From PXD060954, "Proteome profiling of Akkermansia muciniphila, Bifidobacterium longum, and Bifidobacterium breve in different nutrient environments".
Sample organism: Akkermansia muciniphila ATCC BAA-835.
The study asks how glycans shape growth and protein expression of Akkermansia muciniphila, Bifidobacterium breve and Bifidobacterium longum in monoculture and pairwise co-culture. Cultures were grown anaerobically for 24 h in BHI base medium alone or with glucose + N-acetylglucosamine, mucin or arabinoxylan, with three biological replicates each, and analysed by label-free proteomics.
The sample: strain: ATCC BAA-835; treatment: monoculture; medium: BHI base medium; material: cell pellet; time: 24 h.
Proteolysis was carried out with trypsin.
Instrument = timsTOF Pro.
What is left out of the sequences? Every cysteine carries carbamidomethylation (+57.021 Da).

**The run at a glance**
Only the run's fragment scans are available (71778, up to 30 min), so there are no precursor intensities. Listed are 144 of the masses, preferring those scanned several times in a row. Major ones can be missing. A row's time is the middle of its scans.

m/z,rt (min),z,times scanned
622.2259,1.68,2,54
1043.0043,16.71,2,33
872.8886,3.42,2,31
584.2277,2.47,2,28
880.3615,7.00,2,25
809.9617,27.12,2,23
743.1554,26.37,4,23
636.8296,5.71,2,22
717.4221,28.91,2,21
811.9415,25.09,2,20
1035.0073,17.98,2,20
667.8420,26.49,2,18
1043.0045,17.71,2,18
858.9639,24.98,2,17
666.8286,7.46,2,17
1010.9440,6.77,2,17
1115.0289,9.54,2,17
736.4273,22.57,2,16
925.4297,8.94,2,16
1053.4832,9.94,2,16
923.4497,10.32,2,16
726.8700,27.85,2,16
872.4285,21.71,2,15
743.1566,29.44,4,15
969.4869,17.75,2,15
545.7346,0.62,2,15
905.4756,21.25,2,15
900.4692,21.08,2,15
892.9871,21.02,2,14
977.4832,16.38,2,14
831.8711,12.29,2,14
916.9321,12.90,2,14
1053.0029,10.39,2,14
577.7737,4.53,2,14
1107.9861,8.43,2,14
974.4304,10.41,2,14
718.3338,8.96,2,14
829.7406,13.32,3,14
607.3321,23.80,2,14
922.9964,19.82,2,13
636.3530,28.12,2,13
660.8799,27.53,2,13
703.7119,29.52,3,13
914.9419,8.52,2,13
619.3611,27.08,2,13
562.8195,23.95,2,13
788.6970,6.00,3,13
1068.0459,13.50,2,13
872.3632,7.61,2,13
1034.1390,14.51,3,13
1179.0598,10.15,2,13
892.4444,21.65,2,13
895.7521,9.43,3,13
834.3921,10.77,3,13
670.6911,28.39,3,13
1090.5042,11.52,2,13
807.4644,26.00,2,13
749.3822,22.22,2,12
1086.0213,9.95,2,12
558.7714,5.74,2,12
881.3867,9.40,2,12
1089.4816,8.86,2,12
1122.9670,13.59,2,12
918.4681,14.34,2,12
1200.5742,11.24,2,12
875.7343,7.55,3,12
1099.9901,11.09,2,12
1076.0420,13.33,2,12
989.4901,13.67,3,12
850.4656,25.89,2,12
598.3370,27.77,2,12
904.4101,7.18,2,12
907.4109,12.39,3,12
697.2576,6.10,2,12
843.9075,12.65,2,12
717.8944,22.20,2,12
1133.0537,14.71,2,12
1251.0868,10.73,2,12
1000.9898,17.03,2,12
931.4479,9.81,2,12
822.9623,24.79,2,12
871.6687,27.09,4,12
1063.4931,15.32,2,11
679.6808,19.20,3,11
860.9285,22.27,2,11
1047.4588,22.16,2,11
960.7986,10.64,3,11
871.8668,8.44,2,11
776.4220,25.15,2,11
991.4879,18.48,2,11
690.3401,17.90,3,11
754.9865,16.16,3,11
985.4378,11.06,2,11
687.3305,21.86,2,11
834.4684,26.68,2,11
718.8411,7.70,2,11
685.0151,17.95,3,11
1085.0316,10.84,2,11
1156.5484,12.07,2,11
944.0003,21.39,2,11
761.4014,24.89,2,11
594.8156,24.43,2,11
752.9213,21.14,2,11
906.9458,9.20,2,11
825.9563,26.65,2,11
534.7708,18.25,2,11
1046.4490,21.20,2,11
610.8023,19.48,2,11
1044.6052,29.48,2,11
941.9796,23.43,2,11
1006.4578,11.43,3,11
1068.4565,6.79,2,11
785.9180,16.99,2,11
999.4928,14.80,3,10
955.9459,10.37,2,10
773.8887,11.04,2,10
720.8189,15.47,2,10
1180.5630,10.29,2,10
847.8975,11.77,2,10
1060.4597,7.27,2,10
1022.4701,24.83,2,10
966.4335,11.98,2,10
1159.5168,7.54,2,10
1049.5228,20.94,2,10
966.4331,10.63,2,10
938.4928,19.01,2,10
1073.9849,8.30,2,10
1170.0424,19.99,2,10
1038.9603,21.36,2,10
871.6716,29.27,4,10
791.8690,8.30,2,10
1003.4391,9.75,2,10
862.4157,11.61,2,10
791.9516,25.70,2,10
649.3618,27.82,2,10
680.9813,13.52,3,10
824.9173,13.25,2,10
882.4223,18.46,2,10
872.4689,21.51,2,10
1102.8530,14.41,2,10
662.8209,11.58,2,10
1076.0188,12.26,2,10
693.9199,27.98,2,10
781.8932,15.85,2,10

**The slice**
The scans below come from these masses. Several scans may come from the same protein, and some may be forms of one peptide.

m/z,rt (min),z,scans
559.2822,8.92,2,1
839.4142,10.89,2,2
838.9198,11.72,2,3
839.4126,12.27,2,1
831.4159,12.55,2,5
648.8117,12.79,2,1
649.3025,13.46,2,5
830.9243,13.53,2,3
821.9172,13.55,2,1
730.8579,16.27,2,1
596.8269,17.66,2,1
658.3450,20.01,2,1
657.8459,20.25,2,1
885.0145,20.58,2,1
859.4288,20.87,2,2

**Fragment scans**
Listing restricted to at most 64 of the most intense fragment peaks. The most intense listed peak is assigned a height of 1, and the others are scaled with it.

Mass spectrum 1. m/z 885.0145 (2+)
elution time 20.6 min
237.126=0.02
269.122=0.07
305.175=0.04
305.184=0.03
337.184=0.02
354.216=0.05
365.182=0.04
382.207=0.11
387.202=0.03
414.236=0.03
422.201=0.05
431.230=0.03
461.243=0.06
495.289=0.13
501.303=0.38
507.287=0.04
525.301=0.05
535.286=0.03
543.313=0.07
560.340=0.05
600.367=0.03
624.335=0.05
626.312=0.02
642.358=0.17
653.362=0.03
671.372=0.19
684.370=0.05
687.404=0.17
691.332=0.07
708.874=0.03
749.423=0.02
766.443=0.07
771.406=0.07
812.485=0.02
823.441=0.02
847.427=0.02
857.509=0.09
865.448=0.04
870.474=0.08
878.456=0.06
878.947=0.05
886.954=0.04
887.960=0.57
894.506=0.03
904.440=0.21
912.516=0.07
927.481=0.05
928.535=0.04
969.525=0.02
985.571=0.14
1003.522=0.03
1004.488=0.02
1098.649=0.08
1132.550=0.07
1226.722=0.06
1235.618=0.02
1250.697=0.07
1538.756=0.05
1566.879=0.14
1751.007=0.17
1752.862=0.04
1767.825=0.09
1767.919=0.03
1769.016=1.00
Putative IDs:
- VGTTALQLGAGLSVPVGTK [almost certain]
Source protein: Outer membrane autotransporter barrel domain protein (Amuc_1722, B2UMI4)
Assignments:
1769.02  parent
501.30  y5
671.37  b7
687.40  y7
985.57  y11
857.51  y9
1098.65  y12
766.44  b8-H2O
912.52  b10
543.31  b6
1250.70  b14-H2O
1226.72  y13
525.30  b6-H2O
928.54  y10
600.37  y6
414.24  internal-TALQ
653.36  b7-H2O
305.18  y3
894.51  b10-H2O
969.53  b11

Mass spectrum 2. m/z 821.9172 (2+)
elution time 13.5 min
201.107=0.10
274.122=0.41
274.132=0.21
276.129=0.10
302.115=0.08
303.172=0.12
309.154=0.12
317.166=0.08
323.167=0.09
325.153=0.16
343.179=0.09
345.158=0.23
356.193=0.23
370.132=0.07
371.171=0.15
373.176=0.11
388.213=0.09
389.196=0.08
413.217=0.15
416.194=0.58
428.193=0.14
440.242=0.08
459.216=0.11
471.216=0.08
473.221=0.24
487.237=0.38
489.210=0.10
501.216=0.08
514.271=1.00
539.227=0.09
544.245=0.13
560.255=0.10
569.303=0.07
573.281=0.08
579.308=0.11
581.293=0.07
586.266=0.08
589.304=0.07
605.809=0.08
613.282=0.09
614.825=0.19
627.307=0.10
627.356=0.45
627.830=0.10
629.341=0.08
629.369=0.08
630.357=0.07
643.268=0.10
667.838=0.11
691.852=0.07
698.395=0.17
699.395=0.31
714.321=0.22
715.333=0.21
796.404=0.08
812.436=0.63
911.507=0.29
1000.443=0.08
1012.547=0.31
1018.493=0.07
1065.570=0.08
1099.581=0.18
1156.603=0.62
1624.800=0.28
Putative IDs:
- AMAAAAGSTVNALGT(-h2o)AQR [highly likely]
Source protein: Outer membrane autotransporter barrel domain protein (Amuc_1722, B2UMI4)
Assignments:
514.27  y5
812.44  y8
1156.60  y12
416.19  b5
627.36  y6
274.12  b3
487.24  b6
1012.55  y10
911.51  y9
345.16  b4
356.19  internal-NALG
714.32  b9-H2O
1099.58  y11
698.40  y7
544.25  b7
303.17  y2
613.28  b8-H2O
605.81  y13-NH3^2
317.17  a4

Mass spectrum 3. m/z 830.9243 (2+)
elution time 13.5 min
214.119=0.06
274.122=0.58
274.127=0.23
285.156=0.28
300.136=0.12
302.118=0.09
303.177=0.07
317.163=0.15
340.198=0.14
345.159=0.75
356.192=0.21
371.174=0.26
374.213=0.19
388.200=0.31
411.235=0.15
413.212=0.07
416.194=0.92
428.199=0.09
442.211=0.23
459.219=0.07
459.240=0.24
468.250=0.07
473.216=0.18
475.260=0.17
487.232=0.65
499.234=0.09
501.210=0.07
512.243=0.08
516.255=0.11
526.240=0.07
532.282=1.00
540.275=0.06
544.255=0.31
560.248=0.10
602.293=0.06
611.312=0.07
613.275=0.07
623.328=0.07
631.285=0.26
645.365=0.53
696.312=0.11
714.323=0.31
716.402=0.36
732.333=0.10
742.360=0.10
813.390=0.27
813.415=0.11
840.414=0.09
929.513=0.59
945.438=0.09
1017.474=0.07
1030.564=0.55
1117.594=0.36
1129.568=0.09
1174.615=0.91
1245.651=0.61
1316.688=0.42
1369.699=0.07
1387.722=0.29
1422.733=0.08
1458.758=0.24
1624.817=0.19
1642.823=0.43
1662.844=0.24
Relative to scan 2, this peptide measures about 18.01 Da heavier. Recurring here: that scan's b3, b4, b5, b6, b7 and y2. Shifted by that mass: scan 2's y5 to 532.28, y6 to 645.37, y7 to 716.40, y9 to 929.51, y10 to 1030.56.
Putative IDs:
- AMAAAAGSTVNALGTAQR [almost certain]
Source protein: Outer membrane autotransporter barrel domain protein (Amuc_1722, B2UMI4)
Assignments:
532.28  y5
416.19  b5
1174.62  y12
345.16  b4
487.23  b6
1245.65  y13
929.51  y9
274.12  b3
1030.56  y10
645.37  y6
1316.69  y14
1117.59  y11
716.40  y7
544.26  b7
388.20  a5
714.32  b9-H2O
1387.72  y15
285.16  internal-VNA
813.39  b10-H2O
631.29  b8
1458.76  y16
459.24  a6
356.19  internal-NALG
374.21  y3
475.26  y4
317.16  a4
516.26  a7
813.42  y8-NH3
732.33  b9
1129.57  b13
945.44  b11
1369.70  y15-H2O
613.28  b8-H2O
526.24  b7-H2O
303.18  y2
623.33  y13^2
214.12  internal-VN

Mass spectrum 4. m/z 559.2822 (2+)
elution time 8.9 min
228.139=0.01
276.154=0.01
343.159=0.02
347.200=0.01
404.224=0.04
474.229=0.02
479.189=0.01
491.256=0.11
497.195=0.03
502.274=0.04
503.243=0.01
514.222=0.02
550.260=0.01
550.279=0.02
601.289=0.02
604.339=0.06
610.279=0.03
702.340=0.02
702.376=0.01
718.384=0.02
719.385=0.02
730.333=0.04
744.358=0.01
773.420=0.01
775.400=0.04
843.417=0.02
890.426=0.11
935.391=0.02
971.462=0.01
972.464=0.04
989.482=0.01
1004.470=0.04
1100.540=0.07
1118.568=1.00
Putative IDs:
- INDGNLSGATR [almost certain]
Source protein: Outer membrane autotransporter barrel domain protein (Amuc_1722, B2UMI4)
Assignments:
491.26  y5
890.43  y9
604.34  y6
1004.47  y10
404.22  y4
775.40  y8
497.20  b5-NH3
610.28  b6-NH3
550.28  parent-H2O^2
343.16  b3
514.22  b5
474.23  y5-NH3
718.38  y7
347.20  y3

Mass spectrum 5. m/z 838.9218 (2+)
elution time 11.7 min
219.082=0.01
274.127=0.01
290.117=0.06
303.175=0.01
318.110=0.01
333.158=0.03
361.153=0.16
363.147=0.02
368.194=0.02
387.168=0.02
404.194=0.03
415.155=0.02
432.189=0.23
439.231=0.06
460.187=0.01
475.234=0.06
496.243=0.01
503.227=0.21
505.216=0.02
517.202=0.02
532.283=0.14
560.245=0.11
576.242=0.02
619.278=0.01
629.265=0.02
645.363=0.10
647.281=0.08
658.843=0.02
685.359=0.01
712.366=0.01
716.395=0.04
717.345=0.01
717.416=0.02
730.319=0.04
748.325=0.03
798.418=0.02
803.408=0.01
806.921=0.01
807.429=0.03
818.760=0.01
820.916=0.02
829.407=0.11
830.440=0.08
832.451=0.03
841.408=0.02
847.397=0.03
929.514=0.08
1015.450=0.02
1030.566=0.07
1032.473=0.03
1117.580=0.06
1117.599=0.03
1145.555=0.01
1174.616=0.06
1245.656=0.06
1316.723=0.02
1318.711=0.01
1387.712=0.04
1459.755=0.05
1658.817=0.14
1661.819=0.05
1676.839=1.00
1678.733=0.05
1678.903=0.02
Compared with scan 3, the neutral mass is about 15.99 Da heavier. Shared peaks include that scan's y6, y7, y9, y10, y11, y12, y13 and y15. Moved by the same mass: that scan's b3 to 290.12, b4 to 361.15, b5 to 432.19, b6 to 503.23, b7 to 560.25.
Putative IDs:
- AM(ox)AAAAGSTVNALGTAQR [almost certain]
Source protein: Outer membrane autotransporter barrel domain protein (Amuc_1722, B2UMI4)
Assignments:
1676.84  parent
432.19  b5
503.23  b6
361.15  b4
532.28  y5
560.25  b7
645.36  y6
830.44  y8
647.28  b8
929.51  y9
1030.57  y10
1174.62  y12
475.23  a6
1245.66  y13
439.23  b6-CH4SO
290.12  b3
1387.71  y15
730.32  b9-H2O
716.40  y7
404.19  a5
1117.60  y11
748.33  b9
847.40  b10
1032.47  b12
333.16  a4
629.27  b8-H2O
368.19  b5-CH4SO
1015.45  b12-NH3
658.84  y14^2
685.36  y15-H2O^2
303.18  y2
219.08  b2
1145.56  b13
803.41  y17^2
806.92  parent-CH4SO^2

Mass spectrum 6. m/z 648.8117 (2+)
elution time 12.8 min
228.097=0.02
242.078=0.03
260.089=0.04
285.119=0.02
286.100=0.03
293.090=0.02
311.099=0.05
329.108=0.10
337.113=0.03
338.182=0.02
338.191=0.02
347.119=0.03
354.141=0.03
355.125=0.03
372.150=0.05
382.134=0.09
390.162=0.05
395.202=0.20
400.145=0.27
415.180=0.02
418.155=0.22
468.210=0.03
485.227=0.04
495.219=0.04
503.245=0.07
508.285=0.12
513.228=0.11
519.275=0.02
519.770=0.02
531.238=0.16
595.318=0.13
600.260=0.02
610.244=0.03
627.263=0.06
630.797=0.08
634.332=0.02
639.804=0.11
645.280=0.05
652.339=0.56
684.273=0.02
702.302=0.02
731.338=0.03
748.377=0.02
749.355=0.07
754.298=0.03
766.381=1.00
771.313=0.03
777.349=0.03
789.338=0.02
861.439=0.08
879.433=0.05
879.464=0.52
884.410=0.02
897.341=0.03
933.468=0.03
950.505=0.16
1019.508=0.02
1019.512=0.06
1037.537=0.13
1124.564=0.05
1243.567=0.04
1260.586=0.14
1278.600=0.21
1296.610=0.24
Putative IDs:
- DGSSALNGSIGYR [almost certain]
Source protein: Outer membrane autotransporter barrel domain protein (Amuc_1722, B2UMI4)
Assignments:
766.38  y7
652.34  y6
879.46  y8
400.15  b5-H2O
1296.61  parent
418.16  b5
395.20  y3
950.51  y9
531.24  b6
595.32  y5
1037.54  y10
508.29  y4
513.23  b6-H2O
639.80  parent-H2O^2
329.11  b4-H2O
503.25  a6
749.36  y7-NH3
1124.56  y11
645.28  b7
390.16  a5
260.09  b3
242.08  b3-H2O
933.47  y9-NH3
347.12  b4
884.41  b10-H2O
789.34  b9
338.18  y2
519.28  y10^2
634.33  y6-H2O
748.38  y7-H2O
702.30  b8

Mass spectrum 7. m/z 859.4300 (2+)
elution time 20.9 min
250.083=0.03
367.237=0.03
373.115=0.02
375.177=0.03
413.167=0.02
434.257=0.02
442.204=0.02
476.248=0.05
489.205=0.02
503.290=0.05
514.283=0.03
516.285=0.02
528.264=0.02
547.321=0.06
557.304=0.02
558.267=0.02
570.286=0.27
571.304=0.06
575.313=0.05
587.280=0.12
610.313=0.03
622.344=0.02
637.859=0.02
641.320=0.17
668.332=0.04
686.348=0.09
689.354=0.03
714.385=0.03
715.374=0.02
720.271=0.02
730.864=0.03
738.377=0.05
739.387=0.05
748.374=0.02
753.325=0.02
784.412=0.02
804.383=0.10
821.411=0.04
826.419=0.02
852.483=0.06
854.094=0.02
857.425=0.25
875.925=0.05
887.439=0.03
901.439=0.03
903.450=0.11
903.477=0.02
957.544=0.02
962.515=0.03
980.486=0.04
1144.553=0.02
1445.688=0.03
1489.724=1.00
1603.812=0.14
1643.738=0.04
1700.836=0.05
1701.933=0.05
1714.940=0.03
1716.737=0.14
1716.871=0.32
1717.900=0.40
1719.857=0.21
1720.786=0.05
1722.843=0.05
Putative IDs:
- SGLFAVYYQDATLNR [highly likely]
Source protein: Outer membrane autotransporter barrel domain protein (Amuc_1722, B2UMI4)
Assignments:
547.32  a6
503.29  y4
575.31  b6
738.38  b7
476.25  b5
901.44  b8
730.86  y12^2
689.35  y6
557.30  b6-H2O

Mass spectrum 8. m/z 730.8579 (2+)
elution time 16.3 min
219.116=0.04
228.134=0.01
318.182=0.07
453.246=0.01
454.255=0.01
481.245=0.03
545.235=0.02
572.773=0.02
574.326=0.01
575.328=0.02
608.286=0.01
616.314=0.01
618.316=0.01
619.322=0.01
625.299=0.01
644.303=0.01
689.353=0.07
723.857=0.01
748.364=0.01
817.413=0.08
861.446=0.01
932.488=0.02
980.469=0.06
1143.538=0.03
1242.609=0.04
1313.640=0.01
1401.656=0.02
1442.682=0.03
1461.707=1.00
Relative to scan 7, the neutral mass is about 257.14 Da lighter. Shared peaks include that scan's y6. Shifted by that mass: that scan's b7 to 481.25 (b4 here), b8 to 644.30 (b5 here).
Putative IDs:
- FAVYYQDATLNR [almost certain]
Source protein: Outer membrane autotransporter barrel domain protein (Amuc_1722, B2UMI4)
Assignments:
817.41  y7
689.35  y6
318.18  b3
980.47  y8
1242.61  y10
219.12  b2
1143.54  y9
481.25  b4
1313.64  y11
574.33  y5
644.30  b5
453.25  a4
616.31  a5

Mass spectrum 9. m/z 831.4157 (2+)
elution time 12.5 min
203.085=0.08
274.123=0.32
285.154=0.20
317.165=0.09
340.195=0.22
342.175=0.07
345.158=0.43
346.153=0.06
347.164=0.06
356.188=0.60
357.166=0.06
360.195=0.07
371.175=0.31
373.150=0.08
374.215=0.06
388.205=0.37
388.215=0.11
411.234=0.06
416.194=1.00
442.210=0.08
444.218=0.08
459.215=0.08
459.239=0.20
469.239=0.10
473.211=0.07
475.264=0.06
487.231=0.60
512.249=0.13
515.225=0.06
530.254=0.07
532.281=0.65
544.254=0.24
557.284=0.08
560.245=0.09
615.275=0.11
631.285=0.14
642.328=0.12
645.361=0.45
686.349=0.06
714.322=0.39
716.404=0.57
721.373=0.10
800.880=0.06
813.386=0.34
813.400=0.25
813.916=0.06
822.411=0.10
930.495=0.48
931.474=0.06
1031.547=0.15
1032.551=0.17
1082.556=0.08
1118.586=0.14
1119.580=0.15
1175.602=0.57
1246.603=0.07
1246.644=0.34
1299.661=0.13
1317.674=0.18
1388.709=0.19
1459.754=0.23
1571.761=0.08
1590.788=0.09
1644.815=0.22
Against scan 3, this peptide measures about 0.98 Da heavier. Shared peaks include scan 3's b6, b7, b8, y3, y4, y5, y6 and y7. Shifted by that mass: that scan's y9 to 930.50, y10 to 1031.55, y11 to 1118.59, y12 to 1175.60, y13 to 1246.64.
Putative IDs:
- AMAAAAGSTVN(deam)ALGTAQR [almost certain]
Source protein: Outer membrane autotransporter barrel domain protein (Amuc_1722, B2UMI4)
Assignments:
416.19  b5
532.28  y5
487.23  b6
1175.60  y12
716.40  y7
930.50  y9
645.36  y6
345.16  b4
714.32  b9-H2O
1246.64  y13
813.39  b10-H2O
274.12  b3
544.25  b7
1459.75  y16
459.24  a6
285.15  internal-AAAA
1388.71  y15
1317.67  y14
1032.55  y10+i
1119.58  y11+i
1031.55  y10
1118.59  y11
631.29  b8
1299.66  y14-H2O
721.37  y16-H2O^2
822.41  parent-H2O^2
317.17  a4
1590.79  y17
203.09  b2
475.26  y4
686.35  y15-NH3^2
374.22  y3

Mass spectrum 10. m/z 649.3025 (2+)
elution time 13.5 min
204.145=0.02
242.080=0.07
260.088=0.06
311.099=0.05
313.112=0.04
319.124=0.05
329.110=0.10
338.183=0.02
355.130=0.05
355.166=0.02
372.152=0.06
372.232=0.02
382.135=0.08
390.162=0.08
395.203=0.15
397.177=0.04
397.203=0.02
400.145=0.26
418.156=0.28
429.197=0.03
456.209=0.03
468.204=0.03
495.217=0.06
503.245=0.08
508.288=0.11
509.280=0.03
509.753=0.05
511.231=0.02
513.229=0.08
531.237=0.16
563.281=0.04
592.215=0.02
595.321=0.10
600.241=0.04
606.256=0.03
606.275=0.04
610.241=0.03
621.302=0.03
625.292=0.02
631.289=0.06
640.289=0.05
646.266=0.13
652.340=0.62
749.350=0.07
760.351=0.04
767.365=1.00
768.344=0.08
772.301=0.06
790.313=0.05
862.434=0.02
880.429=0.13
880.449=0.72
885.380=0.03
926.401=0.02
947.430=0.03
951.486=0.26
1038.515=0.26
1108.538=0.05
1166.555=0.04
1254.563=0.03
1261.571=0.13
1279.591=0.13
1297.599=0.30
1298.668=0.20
Compared with scan 6, this peptide measures about 0.98 Da heavier. Shared peaks include that scan's b3, b5, b6, y2, y3, y4, y5 and y6. Shifted by that mass: that scan's b7 to 646.27, b9 to 790.31, y7 to 767.37, y8 to 880.45, y9 to 951.49.
Putative IDs:
- DGSSALN(deam)GSIGYR [almost certain]
Source protein: Outer membrane autotransporter barrel domain protein (Amuc_1722, B2UMI4)
Assignments:
767.37  y7
880.45  y8
652.34  y6
1297.60  parent
418.16  b5
1038.52  y10
400.15  b5-H2O
951.49  y9
531.24  b6
395.20  y3
646.27  b7
508.29  y4
329.11  b4-H2O
595.32  y5
513.23  b6-H2O
503.25  a6
390.16  a5
242.08  b3-H2O
749.35  y7-H2O
772.30  b9-H2O
260.09  b3
640.29  parent-H2O^2
1108.54  y11-NH3
790.31  b9
563.28  y11^2
885.38  b10-H2O
862.43  y8-H2O
338.18  y2

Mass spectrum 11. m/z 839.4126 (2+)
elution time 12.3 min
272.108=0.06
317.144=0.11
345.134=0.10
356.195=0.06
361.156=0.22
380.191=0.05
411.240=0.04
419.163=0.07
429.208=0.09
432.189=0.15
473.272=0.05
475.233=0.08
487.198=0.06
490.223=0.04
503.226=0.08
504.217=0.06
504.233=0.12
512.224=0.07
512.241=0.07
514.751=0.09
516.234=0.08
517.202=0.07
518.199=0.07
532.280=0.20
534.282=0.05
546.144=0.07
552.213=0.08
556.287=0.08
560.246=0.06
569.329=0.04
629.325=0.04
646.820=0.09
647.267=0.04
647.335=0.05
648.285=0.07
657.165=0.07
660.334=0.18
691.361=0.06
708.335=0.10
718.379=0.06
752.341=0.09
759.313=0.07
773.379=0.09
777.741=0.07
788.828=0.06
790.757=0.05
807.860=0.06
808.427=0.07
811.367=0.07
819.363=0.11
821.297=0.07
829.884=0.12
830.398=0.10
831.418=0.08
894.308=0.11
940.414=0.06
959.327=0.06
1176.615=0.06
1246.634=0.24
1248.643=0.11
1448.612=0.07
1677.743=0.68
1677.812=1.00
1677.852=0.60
Against scan 5, the neutral mass is about 0.98 Da heavier. The peaks in common include scan 5's b4, b5, b6, b7 and y5. Moved by the same mass: that scan's y8 to 831.42, y13 to 1246.63.
Putative IDs:
- AM(ox)AAAAGSTVN(deam)ALGTAQR [more likely than not]
Source protein: Outer membrane autotransporter barrel domain protein (Amuc_1722, B2UMI4), if the peptide is right
Assignments:
1677.81  parent
1246.63  y13
361.16  b4
532.28  y5
432.19  b5
830.40  parent-H2O^2
475.23  a6
831.42  y8
503.23  b6
272.11  b3-H2O
560.25  b7

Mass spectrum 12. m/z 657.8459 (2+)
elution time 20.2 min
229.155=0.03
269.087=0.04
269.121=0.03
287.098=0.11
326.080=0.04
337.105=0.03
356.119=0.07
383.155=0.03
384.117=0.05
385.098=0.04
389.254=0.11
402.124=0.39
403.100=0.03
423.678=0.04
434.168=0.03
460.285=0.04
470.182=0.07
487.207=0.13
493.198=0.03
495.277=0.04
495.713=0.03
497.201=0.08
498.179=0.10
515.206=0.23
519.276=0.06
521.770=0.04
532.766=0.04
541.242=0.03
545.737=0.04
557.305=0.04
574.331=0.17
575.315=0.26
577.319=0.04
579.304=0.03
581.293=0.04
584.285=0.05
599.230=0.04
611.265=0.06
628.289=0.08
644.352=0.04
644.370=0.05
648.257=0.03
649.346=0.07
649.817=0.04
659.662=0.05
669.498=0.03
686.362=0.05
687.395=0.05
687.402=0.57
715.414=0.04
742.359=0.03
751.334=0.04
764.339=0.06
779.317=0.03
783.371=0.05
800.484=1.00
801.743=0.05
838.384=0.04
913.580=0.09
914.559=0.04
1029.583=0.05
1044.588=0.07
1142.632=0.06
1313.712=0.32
Putative IDs:
- DGNDILLNATLR [highly likely]
Source protein: Outer membrane autotransporter barrel domain protein (Amuc_1722, B2UMI4)
Assignments:
800.48  y7
687.40  y6
402.12  b4
515.21  b5
574.33  y5
389.25  y3
287.10  b3
498.18  b5-NH3
913.58  y8
497.20  b5-H2O
628.29  b6
649.35  parent-NH3^2
1142.63  y10
611.27  b6-NH3
384.12  b4-H2O
460.29  y4
385.10  b4-NH3
557.31  y5-NH3
269.09  b3-H2O
838.38  b8-NH3

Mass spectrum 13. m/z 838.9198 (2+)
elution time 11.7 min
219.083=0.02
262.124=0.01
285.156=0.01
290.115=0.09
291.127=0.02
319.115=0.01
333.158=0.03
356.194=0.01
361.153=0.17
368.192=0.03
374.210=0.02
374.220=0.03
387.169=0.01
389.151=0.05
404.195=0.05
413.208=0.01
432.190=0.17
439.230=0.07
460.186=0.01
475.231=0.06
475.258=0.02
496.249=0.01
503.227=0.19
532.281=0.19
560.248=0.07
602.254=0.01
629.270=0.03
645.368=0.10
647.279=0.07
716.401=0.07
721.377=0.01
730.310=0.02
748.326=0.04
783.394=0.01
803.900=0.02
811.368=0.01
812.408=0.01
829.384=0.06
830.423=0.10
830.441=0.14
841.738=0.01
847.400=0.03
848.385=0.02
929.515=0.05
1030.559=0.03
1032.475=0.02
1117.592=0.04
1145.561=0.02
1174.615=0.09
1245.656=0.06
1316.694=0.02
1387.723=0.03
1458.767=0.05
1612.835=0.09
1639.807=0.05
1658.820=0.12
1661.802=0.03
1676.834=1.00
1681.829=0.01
Same precursor as scan 5 and at about the same time. Recurring here: scan 5's y7, y8, y9, y10, y11, y12, y13 and y15.
Putative IDs:
- AM(ox)AAAAGSTVNALGTAQR [almost certain]
Source protein: Outer membrane autotransporter barrel domain protein (Amuc_1722, B2UMI4)
Assignments:
1676.83  parent
503.23  b6
532.28  y5
432.19  b5
361.15  b4
830.44  y8
645.37  y6
290.12  b3
1174.62  y12
439.23  b6-CH4SO
560.25  b7
647.28  b8
716.40  y7
475.23  a6
829.38  b10-H2O
1245.66  y13
404.20  a5
929.52  y9
1458.77  y16
1117.59  y11
748.33  b9
1030.56  y10
368.19  b5-CH4SO
1387.72  y15
847.40  b10
333.16  a4
629.27  b8-H2O
219.08  b2
1316.69  y14
1145.56  b13
1032.48  b12
374.21  y3
475.26  y4
730.31  b9-H2O
285.16  internal-VNA
356.19  internal-NALG
496.25  b7-CH4SO
783.39  b10-CH4SO
262.12  a3
721.38  y16-NH3^2

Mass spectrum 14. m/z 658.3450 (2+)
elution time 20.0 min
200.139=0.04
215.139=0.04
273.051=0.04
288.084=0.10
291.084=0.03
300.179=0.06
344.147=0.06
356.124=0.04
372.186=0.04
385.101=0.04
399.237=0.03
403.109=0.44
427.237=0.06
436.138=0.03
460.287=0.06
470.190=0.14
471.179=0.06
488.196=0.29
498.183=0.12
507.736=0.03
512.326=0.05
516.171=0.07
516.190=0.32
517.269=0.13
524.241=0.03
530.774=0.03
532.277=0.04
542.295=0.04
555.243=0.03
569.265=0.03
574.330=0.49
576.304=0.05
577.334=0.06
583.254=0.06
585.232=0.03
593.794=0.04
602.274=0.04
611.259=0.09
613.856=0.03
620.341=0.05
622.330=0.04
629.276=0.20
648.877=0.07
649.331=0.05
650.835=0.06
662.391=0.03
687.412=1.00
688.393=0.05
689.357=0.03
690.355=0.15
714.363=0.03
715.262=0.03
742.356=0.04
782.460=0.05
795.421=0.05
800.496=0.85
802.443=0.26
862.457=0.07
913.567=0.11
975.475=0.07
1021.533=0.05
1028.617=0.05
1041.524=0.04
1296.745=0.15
Against scan 12, the neutral mass is about 1.00 Da heavier. The peaks in common include that scan's y4, y5, y6, y7 and y8. Shifted by that mass: that scan's b6 to 629.28.
Putative IDs:
- DGN(deam)DILLNATLR [highly likely]
Source protein: Outer membrane autotransporter barrel domain protein (Amuc_1722, B2UMI4)
Assignments:
687.41  y6
800.50  y7
574.33  y5
403.11  b4
516.19  b5
488.20  a5
629.28  b6
498.18  b5-H2O
913.57  y8
288.08  b3
611.26  b6-H2O
460.29  y4
344.15  internal-N(deam)DI
649.33  parent-H2O^2
1028.62  y9
385.10  b4-H2O
215.14  internal-TL
742.36  b7
714.36  a7

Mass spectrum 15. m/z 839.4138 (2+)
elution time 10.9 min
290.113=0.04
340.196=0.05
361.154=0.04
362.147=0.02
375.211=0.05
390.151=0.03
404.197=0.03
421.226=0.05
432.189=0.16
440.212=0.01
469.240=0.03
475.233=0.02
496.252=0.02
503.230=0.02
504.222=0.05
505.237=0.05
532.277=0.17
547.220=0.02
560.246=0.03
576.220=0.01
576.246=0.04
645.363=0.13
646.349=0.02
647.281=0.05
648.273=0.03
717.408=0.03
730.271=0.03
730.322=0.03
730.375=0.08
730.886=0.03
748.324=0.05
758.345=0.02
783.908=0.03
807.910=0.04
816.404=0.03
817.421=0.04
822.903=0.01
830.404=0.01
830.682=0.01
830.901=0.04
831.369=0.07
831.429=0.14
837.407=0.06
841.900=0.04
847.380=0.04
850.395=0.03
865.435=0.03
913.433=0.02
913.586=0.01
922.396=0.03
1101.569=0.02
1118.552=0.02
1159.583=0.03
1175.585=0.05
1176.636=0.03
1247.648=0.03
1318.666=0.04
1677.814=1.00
Relative to scan 5, this peptide measures about 0.98 Da heavier. The peaks in common include that scan's b5, b6, b7, b8, b9, b10, y5 and y6. Moved by the same mass: scan 5's y8 to 831.43, y12 to 1175.59.
Putative IDs:
- AM(ox)AAAAGSTVN(deam)ALGTAQR [highly likely]
Source protein: Outer membrane autotransporter barrel domain protein (Amuc_1722, B2UMI4)
Assignments:
1677.81  parent
532.28  y5
432.19  b5
831.43  y8
645.36  y6
730.38  y16^2
647.28  b8
1175.59  y12
748.32  b9
290.11  b3
830.90  parent-NH3^2
847.38  b10
361.15  b4
404.20  a5
560.25  b7
730.32  b9-H2O
503.23  b6
475.23  a6
1118.55  y11
496.25  b7-CH4SO
1101.57  y11-NH3
830.40  parent-H2O^2

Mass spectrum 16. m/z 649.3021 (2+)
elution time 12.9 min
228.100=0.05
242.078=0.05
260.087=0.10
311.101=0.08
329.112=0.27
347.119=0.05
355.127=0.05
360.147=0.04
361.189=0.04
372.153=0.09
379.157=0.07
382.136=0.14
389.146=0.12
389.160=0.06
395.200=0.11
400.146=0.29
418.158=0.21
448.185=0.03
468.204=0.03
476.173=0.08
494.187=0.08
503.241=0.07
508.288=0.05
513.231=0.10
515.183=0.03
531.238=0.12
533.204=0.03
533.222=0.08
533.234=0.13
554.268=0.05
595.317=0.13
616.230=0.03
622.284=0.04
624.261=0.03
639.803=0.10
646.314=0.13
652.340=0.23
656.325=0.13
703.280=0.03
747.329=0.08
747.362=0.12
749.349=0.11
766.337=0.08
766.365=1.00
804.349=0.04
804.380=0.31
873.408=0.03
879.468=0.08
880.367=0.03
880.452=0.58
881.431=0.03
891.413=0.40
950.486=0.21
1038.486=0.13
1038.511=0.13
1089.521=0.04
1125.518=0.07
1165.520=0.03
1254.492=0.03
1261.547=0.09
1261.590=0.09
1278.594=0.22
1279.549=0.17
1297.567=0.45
The same precursor as scan 10. The peaks in common include scan 10's b5, b6, y3, y4, y5, y6, y8 and y10.
Putative IDs:
- DGSSALN(deam)GSIGYR [almost certain]
Source protein: Outer membrane autotransporter barrel domain protein (Amuc_1722, B2UMI4)
Assignments:
880.45  y8
400.15  b5-H2O
329.11  b4-H2O
652.34  y6
418.16  b5
595.32  y5
1038.51  y10
531.24  b6
395.20  y3
749.35  y7-H2O
260.09  b3
513.23  b6-H2O
503.24  a6
554.27  y11-H2O^2
508.29  y4
347.12  b4
242.08  b3-H2O
703.28  b8

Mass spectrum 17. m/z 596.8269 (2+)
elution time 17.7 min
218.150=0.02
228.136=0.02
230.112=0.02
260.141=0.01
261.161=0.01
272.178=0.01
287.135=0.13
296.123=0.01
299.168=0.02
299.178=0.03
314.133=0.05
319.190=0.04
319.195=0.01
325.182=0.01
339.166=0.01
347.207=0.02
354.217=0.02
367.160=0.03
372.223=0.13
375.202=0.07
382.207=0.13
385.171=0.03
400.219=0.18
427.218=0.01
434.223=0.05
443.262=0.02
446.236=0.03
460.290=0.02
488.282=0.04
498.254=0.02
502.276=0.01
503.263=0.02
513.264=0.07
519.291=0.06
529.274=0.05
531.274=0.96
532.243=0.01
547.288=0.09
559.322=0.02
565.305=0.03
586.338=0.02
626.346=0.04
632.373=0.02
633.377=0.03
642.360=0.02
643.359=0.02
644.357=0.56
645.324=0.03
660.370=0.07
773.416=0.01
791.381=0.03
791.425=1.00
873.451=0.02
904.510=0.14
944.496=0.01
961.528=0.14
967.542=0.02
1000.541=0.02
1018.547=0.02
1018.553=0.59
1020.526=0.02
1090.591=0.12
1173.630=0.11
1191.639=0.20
Putative IDs: unassigned
Some peaks fit a peptide that may have been co-isolated: TAGGLFLPDTAK (2+, m/z 595.82): y2 218.15, b3 230.11, b4 287.14, y3 319.20, b5 400.22, y4 434.22, y5 531.27, b6 547.29, y6 644.36, b7 660.37, y7 791.43, y8 904.51, y10 1018.55

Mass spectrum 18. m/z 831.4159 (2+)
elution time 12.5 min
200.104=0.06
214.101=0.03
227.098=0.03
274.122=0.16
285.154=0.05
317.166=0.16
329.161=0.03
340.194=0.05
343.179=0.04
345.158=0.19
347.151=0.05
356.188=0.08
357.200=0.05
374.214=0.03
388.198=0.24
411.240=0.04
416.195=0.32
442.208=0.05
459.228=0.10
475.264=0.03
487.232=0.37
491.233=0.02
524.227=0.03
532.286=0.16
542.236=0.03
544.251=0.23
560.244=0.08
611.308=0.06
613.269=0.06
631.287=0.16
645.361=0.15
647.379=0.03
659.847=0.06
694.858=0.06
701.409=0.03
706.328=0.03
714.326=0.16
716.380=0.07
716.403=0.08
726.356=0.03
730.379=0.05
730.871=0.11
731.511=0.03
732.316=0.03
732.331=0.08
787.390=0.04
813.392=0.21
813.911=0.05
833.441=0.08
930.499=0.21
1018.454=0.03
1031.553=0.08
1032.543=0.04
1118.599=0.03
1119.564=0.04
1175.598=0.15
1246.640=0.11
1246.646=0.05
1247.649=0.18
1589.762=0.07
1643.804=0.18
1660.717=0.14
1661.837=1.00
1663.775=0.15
The same precursor as scan 9 and at about the same time. The peaks in common include that scan's y4, y5, y6, y7, y9, y10, y12 and y13.
Putative IDs:
- AMAAAAGSTVN(deam)ALGTAQR [almost certain]
Source protein: Outer membrane autotransporter barrel domain protein (Amuc_1722, B2UMI4)
Assignments:
487.23  b6
416.20  b5
388.20  a5
544.25  b7
813.39  b10-H2O
930.50  y9
345.16  b4
532.29  y5
274.12  b3
714.33  b9-H2O
317.17  a4
631.29  b8
1175.60  y12
645.36  y6
1246.64  y13
732.33  b9
1031.55  y10
716.40  y7
694.86  y15^2
613.27  b8-H2O
200.10  internal-AQ
285.15  internal-AAAA
730.38  y16^2
787.39  y17-NH3^2
374.21  y3
475.26  y4

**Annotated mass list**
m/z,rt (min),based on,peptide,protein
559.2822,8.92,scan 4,INDGNLSGATR,Outer membrane autotransporter barrel domain protein (B2UMI4)
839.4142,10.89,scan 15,AM(ox)AAAAGSTVN(deam)ALGTAQR,Outer membrane autotransporter barrel domain protein (B2UMI4)
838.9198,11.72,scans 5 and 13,AM(ox)AAAAGSTVNALGTAQR,Outer membrane autotransporter barrel domain protein (B2UMI4)
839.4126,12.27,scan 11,AM(ox)AAAAGSTVN(deam)ALGTAQR (uncertain),"Outer membrane autotransporter barrel domain protein (B2UMI4), if the peptide is right"
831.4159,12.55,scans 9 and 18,AMAAAAGSTVN(deam)ALGTAQR,Outer membrane autotransporter barrel domain protein (B2UMI4)
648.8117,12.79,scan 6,DGSSALNGSIGYR,Outer membrane autotransporter barrel domain protein (B2UMI4)
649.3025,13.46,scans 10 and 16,DGSSALN(deam)GSIGYR,Outer membrane autotransporter barrel domain protein (B2UMI4)
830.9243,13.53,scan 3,AMAAAAGSTVNALGTAQR,Outer membrane autotransporter barrel domain protein (B2UMI4)
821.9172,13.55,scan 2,AMAAAAGSTVNALGT(-h2o)AQR,Outer membrane autotransporter barrel domain protein (B2UMI4)
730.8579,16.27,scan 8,FAVYYQDATLNR,Outer membrane autotransporter barrel domain protein (B2UMI4)
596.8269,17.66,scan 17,unknown,-
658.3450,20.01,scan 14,DGN(deam)DILLNATLR,Outer membrane autotransporter barrel domain protein (B2UMI4)
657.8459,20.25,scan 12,DGNDILLNATLR,Outer membrane autotransporter barrel domain protein (B2UMI4)
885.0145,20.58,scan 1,VGTTALQLGAGLSVPVGTK,Outer membrane autotransporter barrel domain protein (B2UMI4)
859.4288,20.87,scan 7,SGLFAVYYQDATLNR,Outer membrane autotransporter barrel domain protein (B2UMI4)

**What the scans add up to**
- Scans 1, 2, 3, 4, 5, 6, 7, 8, 9, 10, 12, 13, 14, 15, 16 and 18: 7 peptides of Outer membrane autotransporter barrel domain protein (Amuc_1722, B2UMI4). These scans cover residues 1432-1458, 1503-1531, 1796-1814 and 1827-1839 of its 1842 residues. Scan 11 may belong here too.